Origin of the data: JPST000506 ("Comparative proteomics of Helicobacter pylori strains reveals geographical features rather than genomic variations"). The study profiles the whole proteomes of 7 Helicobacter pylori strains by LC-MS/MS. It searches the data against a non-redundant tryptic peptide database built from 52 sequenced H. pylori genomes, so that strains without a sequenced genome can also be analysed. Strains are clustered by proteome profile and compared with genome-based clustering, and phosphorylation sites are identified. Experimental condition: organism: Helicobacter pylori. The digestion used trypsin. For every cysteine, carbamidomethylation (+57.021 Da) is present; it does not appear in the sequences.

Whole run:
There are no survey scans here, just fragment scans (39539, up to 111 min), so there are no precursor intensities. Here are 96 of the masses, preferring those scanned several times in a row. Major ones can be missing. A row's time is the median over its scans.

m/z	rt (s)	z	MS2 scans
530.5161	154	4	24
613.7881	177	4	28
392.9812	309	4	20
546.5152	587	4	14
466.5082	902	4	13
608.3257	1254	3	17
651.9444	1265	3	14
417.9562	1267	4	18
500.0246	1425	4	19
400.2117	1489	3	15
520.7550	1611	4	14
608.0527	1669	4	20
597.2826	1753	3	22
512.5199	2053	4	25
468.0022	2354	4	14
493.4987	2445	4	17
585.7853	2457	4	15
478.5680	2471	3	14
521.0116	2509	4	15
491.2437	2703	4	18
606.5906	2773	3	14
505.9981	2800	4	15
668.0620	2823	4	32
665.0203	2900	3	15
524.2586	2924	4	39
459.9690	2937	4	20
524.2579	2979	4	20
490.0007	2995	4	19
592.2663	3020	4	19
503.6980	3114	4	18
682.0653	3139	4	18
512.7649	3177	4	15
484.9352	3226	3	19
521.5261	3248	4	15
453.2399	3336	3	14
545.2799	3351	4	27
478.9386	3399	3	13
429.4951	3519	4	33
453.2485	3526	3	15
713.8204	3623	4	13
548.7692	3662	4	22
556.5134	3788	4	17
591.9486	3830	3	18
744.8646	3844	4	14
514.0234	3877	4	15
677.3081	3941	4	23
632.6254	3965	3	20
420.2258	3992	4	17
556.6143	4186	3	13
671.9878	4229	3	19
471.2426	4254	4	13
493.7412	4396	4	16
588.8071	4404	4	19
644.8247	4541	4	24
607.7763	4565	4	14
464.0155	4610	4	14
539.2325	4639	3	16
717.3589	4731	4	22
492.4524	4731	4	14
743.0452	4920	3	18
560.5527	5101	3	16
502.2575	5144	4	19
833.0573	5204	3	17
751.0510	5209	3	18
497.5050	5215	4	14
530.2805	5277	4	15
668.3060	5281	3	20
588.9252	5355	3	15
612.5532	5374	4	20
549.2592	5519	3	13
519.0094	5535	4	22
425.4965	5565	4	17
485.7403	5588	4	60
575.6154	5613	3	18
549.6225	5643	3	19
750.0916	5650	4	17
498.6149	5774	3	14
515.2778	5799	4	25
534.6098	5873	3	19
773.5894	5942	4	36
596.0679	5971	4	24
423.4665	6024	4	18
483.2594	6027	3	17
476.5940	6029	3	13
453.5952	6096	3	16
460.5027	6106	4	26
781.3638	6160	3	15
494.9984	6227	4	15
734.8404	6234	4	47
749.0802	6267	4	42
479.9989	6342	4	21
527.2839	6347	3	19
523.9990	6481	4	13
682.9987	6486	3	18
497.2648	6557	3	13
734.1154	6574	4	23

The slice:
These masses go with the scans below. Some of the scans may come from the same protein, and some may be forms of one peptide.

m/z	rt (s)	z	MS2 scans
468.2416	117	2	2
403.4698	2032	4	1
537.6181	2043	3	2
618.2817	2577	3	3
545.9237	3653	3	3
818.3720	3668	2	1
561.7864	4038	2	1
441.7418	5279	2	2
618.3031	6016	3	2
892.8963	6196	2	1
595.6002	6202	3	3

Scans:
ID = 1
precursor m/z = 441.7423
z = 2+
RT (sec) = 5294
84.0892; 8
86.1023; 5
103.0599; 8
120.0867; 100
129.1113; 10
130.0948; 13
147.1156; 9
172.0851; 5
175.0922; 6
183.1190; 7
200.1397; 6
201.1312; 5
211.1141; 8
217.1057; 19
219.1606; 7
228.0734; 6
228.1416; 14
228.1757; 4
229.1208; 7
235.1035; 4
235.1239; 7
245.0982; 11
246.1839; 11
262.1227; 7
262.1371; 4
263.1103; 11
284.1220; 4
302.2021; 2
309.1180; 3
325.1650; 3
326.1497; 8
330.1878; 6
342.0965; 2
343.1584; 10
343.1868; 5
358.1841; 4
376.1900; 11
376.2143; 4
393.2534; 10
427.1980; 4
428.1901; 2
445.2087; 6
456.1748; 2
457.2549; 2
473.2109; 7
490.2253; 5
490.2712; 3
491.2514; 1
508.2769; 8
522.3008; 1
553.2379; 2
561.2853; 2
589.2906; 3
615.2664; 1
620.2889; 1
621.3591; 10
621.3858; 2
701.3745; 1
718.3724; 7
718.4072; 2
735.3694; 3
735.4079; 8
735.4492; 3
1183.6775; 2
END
Suggested sequence: FNLDFVK
Reliability: 99%
Source protein: Phospho-2-dehydro-3-deoxyheptonate aldolase (HGK51_00620, A0ABD7CAH2)
Ion assignments:
147.1156: y1
246.1839: y2
393.2534: y3
508.2769: y4
621.3591: y5
735.4079: y6
262.1227: b2
490.2253: b4
228.1757: y2-H2O
376.2143: y3-NH3
490.2712: y4-H2O
491.2514: y4-NH3
245.0982: b2-NH3
358.1841: b3-NH3
473.2109: b4-NH3
620.2889: b5-NH3
718.3724: b6-H2O
343.1584: internal NLD
376.1900: internal LDF

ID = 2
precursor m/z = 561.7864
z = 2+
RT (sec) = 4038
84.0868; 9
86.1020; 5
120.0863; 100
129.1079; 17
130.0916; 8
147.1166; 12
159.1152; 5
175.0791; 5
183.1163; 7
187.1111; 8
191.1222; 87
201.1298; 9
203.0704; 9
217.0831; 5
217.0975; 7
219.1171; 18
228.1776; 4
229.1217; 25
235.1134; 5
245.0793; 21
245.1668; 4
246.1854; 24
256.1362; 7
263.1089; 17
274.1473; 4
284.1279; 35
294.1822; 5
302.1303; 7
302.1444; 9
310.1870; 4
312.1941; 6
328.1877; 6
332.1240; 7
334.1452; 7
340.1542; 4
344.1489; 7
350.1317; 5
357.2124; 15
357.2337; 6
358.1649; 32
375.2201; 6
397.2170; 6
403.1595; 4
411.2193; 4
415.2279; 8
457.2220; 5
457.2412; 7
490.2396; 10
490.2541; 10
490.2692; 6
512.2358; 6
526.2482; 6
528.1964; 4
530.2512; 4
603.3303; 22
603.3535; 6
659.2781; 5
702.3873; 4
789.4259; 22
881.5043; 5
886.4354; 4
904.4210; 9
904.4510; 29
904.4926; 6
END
Suggested sequence: AFDSVLDEVK
Reliability: 99%
Source protein: Phospho-2-dehydro-3-deoxyheptonate aldolase (HGK51_00620, A0ABD7CAH2)
Ion assignments:
147.1166: y1
246.1854: y2
375.2201: y3
490.2541: y4
603.3303: y5
702.3873: y6
789.4259: y7
904.4510: y8
526.2482: y9²⁺
219.1171: b2
334.1452: b3
357.2124: y3-H2O
886.4354: y8-H2O
403.1595: b4-H2O
191.1222: a2
302.1303: internal DSV
328.1877: internal VLD
332.1240: internal FDS-H2O
350.1317: internal FDS
457.2220: internal VLDE

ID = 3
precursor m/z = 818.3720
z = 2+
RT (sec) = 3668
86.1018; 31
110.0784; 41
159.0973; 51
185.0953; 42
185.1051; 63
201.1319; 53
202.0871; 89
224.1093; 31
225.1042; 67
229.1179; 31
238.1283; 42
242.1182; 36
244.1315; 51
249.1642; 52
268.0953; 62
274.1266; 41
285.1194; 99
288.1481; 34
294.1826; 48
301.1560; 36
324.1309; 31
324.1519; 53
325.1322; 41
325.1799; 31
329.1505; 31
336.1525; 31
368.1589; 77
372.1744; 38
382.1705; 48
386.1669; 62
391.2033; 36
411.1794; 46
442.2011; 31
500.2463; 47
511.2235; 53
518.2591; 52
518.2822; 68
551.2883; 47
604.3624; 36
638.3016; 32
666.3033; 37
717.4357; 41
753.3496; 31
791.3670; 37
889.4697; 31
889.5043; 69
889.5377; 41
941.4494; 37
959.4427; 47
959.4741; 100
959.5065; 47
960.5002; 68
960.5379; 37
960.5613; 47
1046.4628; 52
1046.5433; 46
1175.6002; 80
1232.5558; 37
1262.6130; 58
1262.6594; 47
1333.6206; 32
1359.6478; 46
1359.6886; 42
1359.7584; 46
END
Suggested sequence: SNTTWSPASWHSFK
Reliability: 99%
Source protein: Phospho-2-dehydro-3-deoxyheptonate aldolase (HGK51_00620, A0ABD7CAH2)
Ion assignments:
294.1826: y2
518.2822: y4
791.3670: y6
959.4741: y8
1046.5433: y9
1232.5558: y10
1333.6206: y11
202.0871: b2
500.2463: y4-H2O
941.4494: y8-H2O
285.1194: b3-H2O
386.1669: b4-H2O
411.1794: internal SWH
666.3033: internal PASWHS
Probably mixed in: YLPSGSAAATIGLATSR (2+), giving b5 518.2591, y7 717.4357, y9 889.5043, y10 960.5613, y14 1262.6594

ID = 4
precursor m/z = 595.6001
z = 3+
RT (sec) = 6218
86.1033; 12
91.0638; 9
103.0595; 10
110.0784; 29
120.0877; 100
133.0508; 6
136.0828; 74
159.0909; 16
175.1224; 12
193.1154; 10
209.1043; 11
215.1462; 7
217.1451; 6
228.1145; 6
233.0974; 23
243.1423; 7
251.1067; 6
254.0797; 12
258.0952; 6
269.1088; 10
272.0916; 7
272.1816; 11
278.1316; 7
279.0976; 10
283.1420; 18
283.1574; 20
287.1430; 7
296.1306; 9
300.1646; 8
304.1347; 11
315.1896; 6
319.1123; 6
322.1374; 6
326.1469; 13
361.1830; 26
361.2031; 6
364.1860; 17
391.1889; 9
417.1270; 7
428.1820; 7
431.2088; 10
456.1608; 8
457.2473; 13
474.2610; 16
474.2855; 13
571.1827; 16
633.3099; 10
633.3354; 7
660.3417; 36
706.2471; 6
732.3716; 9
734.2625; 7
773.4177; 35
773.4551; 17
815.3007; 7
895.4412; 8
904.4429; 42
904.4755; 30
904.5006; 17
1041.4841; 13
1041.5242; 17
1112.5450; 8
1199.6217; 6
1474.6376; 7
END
Suggested sequence: FYDCSAHMLWIGER
Reliability: 99%
Source protein: Phospho-2-dehydro-3-deoxyheptonate aldolase (HGK51_00620, A0ABD7CAH2)
Ion assignments:
175.1224: y1
361.1830: y3
474.2610: y4
660.3417: y5
773.4177: y6
904.4755: y7
1041.5242: y8
1112.5450: y9
1199.6217: y10
1474.6376: y12
287.1430: y2-NH3
457.2473: y4-NH3
283.1420: a2
296.1306: internal SAH
431.2088: internal MLW
456.1608: internal CSAH
159.0909: imm. W

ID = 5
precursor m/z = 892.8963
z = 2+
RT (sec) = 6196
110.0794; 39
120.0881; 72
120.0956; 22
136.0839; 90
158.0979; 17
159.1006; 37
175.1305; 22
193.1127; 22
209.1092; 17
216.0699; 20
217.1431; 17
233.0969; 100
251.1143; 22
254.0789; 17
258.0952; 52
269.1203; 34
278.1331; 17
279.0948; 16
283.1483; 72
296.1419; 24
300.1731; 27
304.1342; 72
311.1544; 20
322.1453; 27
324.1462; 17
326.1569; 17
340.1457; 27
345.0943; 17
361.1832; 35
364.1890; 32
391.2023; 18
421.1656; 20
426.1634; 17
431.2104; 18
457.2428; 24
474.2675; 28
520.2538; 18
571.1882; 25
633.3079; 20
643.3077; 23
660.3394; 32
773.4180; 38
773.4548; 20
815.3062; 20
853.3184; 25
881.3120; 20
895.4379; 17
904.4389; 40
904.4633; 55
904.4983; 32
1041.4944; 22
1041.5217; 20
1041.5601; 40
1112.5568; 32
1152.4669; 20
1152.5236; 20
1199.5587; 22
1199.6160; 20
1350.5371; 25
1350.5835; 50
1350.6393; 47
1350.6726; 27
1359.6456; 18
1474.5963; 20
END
Same neutral mass as scan 4, at another charge and at about the same time. The peaks in common include that scan's y3, y4, y5, y6, y7, y8, y9 and y10.
Suggested sequence: FYDCSAHMLWIGER
Reliability: 99%
Source protein: Phospho-2-dehydro-3-deoxyheptonate aldolase (HGK51_00620, A0ABD7CAH2)
Ion assignments:
361.1832: y3
474.2675: y4
660.3394: y5
773.4180: y6
904.4633: y7
1041.5217: y8
1112.5568: y9
1199.6160: y10
1359.6456: y11
1474.5963: y12
426.1634: b3
881.3120: b7
158.0979: y1-NH3
457.2428: y4-NH3
643.3077: y5-NH3
283.1483: a2
853.3184: a7
340.1457: internal AHM
431.2104: internal MLW

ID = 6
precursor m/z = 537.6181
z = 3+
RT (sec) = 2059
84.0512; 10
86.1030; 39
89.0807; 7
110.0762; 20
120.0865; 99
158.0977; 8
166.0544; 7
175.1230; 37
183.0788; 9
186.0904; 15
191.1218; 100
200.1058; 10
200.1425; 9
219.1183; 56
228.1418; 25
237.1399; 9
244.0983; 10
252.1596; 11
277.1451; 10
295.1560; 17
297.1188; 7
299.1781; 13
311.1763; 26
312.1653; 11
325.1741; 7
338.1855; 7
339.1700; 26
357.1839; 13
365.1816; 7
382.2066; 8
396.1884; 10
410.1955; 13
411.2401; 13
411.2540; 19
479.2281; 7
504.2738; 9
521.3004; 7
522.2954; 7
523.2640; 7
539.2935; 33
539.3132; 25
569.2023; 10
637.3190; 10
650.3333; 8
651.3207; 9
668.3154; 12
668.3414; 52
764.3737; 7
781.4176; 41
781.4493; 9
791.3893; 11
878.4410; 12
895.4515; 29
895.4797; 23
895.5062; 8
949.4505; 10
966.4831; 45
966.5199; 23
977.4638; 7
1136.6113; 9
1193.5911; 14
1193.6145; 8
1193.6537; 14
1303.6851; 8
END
Suggested sequence: AFAQGGLANLEQVHR
Reliability: 99%
Source protein: Phospho-2-dehydro-3-deoxyheptonate aldolase (HGK51_00620, A0ABD7CAH2)
Ion assignments:
175.1230: y1
411.2401: y3
539.3132: y4
668.3414: y5
781.4176: y6
895.4797: y7
966.5199: y8
1136.6113: y10
1193.6537: y11
219.1183: b2
158.0977: y1-NH3
295.1560: y2-NH3
521.3004: y4-H2O
522.2954: y4-NH3
650.3333: y5-H2O
651.3207: y5-NH3
382.2066: y6-H2O²⁺
878.4410: y7-NH3
949.4505: y8-NH3
1303.6851: y12-H2O
191.1218: a2
186.0904: internal QG
200.1058: internal AQ
237.1399: internal VH
299.1781: internal LAN
339.1700: internal NLE-H2O
357.1839: internal NLE

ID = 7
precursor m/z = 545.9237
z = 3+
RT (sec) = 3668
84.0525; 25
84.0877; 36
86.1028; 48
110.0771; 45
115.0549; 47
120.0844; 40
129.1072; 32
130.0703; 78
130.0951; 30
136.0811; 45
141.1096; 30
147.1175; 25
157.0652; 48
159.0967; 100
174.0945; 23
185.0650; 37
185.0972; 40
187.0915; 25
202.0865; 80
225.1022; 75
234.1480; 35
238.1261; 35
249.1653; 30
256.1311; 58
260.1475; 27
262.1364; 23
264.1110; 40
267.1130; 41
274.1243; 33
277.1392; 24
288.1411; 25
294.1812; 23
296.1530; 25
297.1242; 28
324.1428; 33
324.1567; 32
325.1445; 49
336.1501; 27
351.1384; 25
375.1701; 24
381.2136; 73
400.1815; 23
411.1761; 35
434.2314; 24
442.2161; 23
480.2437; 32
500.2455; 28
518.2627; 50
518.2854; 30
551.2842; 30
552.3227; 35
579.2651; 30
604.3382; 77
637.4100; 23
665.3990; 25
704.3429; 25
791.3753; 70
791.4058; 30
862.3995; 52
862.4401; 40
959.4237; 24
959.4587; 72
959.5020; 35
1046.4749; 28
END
The same neutral mass as scan 3, at another charge and at about the same time. The peaks in common include scan 3's b2, y2, y6 and y8.
Suggested sequence: SNTTWSPASWHSFK
Reliability: 99%
Source protein: Phospho-2-dehydro-3-deoxyheptonate aldolase (HGK51_00620, A0ABD7CAH2)
Ion assignments:
147.1175: y1
294.1812: y2
381.2136: y3
518.2627: y4
704.3429: y5
791.3753: y6
862.4401: y7
959.4587: y8
480.2437: y8²⁺
1046.4749: y9
202.0865: b2
500.2455: y4-H2O
256.1311: internal SPA
375.1701: internal TWS
411.1761: internal SWH
579.2651: internal PASWH

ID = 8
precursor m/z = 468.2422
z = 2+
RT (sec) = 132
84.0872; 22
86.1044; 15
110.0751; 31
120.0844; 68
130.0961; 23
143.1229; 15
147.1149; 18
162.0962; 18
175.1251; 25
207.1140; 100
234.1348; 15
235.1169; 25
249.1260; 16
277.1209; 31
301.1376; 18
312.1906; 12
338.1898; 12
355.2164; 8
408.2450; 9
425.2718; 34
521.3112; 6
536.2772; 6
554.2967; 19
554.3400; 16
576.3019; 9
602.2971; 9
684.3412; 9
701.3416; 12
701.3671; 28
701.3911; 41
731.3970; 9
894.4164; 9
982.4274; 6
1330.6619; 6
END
Suggested sequence: SFFEIHR
Reliability: 99%
Source protein: Phospho-2-dehydro-3-deoxyheptonate aldolase (HGK51_00620, A0ABD7CAH2)
Ion assignments:
175.1251: y1
312.1906: y2
425.2718: y3
554.2967: y4
701.3671: y5
235.1169: b2
408.2450: y3-NH3
536.2772: y4-H2O
684.3412: y5-NH3
207.1140: a2
110.0751: imm. H
120.0844: imm. F

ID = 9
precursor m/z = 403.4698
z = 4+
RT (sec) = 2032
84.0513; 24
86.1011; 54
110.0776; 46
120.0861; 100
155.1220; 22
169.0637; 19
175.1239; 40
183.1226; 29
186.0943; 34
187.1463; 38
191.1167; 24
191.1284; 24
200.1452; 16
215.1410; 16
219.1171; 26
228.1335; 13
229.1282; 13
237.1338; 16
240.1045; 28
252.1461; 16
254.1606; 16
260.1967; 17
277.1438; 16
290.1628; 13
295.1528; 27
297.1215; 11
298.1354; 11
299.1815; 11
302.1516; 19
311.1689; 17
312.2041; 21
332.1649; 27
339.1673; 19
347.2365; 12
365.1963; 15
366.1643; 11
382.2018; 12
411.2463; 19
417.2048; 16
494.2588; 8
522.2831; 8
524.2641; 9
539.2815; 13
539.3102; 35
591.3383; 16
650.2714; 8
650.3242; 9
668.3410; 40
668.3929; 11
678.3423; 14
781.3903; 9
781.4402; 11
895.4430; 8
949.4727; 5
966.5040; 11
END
Same neutral mass as scan 6, at another charge and at about the same time. Shared peaks include scan 6's b2, y1, y3, y4, y5 and y8.
Suggested sequence: AFAQGGLANLEQVHR
Reliability: 99%
Source protein: Phospho-2-dehydro-3-deoxyheptonate aldolase (HGK51_00620, A0ABD7CAH2)
Ion assignments:
175.1239: y1
411.2463: y3
539.3102: y4
668.3410: y5
781.4402: y6
895.4430: y7
966.5040: y8
219.1171: b2
295.1528: y2-NH3
522.2831: y4-NH3
650.3242: y5-H2O
382.2018: y6-H2O²⁺
949.4727: y8-NH3
191.1167: a2
228.1335: internal GGL
365.1963: internal QVH

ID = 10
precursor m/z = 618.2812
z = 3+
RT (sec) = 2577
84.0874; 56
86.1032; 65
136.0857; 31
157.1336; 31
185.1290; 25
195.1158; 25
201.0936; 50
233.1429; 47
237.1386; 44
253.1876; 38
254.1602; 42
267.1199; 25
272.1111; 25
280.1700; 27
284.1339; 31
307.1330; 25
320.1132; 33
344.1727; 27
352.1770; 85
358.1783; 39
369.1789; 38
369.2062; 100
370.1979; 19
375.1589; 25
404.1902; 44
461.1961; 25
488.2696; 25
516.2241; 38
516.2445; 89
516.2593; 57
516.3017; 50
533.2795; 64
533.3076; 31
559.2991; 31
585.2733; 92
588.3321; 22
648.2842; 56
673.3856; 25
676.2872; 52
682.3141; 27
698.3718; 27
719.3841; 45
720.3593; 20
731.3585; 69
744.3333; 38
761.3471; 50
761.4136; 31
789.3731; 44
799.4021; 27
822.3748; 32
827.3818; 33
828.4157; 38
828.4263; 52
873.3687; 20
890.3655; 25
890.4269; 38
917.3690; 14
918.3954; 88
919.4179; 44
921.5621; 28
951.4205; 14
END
Suggested sequence: no peptide assigned

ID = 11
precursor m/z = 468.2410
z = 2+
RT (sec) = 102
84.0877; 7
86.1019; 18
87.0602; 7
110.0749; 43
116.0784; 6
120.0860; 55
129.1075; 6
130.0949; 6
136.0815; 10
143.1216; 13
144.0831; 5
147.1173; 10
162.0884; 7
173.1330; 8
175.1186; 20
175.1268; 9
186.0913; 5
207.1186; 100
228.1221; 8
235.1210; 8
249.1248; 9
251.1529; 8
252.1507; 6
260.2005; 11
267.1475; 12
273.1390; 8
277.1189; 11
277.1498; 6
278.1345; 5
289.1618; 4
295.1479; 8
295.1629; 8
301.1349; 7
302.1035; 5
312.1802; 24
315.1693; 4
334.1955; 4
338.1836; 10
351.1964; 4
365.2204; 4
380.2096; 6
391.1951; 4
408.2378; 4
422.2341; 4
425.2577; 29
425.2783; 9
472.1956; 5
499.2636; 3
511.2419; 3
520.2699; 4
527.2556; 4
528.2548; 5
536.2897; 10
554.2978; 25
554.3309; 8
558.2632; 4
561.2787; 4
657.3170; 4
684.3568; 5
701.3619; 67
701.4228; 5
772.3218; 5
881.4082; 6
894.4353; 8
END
The same precursor as scan 8. Recurring here: that scan's y1, y4 and y5.
Suggested sequence: SFFEIHR
Reliability: 99%
Source protein: Phospho-2-dehydro-3-deoxyheptonate aldolase (HGK51_00620, A0ABD7CAH2)
Ion assignments:
175.1186: y1
312.1802: y2
425.2577: y3
554.2978: y4
701.3619: y5
351.1964: y5²⁺
295.1479: y2-NH3
408.2378: y3-NH3
536.2897: y4-H2O
684.3568: y5-NH3
207.1186: a2
527.2556: internal FEIH

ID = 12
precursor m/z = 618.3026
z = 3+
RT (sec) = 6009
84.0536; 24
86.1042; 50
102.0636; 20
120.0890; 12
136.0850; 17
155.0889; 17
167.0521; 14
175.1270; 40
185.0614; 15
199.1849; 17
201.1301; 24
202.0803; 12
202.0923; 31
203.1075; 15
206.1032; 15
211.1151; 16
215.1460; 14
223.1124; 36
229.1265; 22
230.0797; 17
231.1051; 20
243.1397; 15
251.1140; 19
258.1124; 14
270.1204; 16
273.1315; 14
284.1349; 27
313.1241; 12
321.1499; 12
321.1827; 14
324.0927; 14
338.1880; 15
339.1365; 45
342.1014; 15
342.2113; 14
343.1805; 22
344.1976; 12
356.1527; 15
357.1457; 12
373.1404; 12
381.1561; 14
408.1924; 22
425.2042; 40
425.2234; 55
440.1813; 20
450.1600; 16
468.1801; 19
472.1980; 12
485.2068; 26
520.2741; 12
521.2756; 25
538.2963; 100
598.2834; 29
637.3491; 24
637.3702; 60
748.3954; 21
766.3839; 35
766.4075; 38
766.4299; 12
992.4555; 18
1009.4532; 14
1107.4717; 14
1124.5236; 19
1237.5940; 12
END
Suggested sequence: SNATEILDNEEVLSYR
Reliability: 99%
Source protein: Phospho-2-dehydro-3-deoxyheptonate aldolase (HGK51_00620, A0ABD7CAH2)
Ion assignments:
338.1880: y2
425.2234: y3
538.2963: y4
637.3702: y5
766.4075: y6
1124.5236: y9
1237.5940: y10
202.0803: b2
321.1499: y2-NH3
408.1924: y3-NH3
520.2741: y4-H2O
521.2756: y4-NH3
748.3954: y6-H2O
992.4555: y8-NH3
1107.4717: y9-NH3
185.0614: b2-NH3
356.1527: b4-H2O
357.1457: b4-NH3
485.2068: b5-H2O
598.2834: b6-H2O
373.1404: internal NEE
472.1980: internal LDNE

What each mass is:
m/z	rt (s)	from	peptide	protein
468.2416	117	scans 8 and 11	SFFEIHR	Phospho-2-dehydro-3-deoxyheptonate aldolase (A0ABD7CAH2)
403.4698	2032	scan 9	AFAQGGLANLEQVHR	Phospho-2-dehydro-3-deoxyheptonate aldolase (A0ABD7CAH2)
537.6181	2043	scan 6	AFAQGGLANLEQVHR	Phospho-2-dehydro-3-deoxyheptonate aldolase (A0ABD7CAH2)
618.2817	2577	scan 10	no label	-
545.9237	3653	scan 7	SNTTWSPASWHSFK	Phospho-2-dehydro-3-deoxyheptonate aldolase (A0ABD7CAH2)
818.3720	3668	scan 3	SNTTWSPASWHSFK	Phospho-2-dehydro-3-deoxyheptonate aldolase (A0ABD7CAH2)
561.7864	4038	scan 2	AFDSVLDEVK	Phospho-2-dehydro-3-deoxyheptonate aldolase (A0ABD7CAH2)
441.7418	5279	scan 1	FNLDFVK	Phospho-2-dehydro-3-deoxyheptonate aldolase (A0ABD7CAH2)
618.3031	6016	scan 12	SNATEILDNEEVLSYR	Phospho-2-dehydro-3-deoxyheptonate aldolase (A0ABD7CAH2)
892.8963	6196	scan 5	FYDCSAHMLWIGER	Phospho-2-dehydro-3-deoxyheptonate aldolase (A0ABD7CAH2)
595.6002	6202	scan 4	FYDCSAHMLWIGER	Phospho-2-dehydro-3-deoxyheptonate aldolase (A0ABD7CAH2)

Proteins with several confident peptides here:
- Scans 1, 2, 3, 4, 5, 6, 7, 8, 9, 11 and 12: 7 peptides of Phospho-2-dehydro-3-deoxyheptonate aldolase (HGK51_00620, A0ABD7CAH2). These scans cover residues 2-15, 119-134, 169-190, 255-268 and 367-383 of its 449 residues.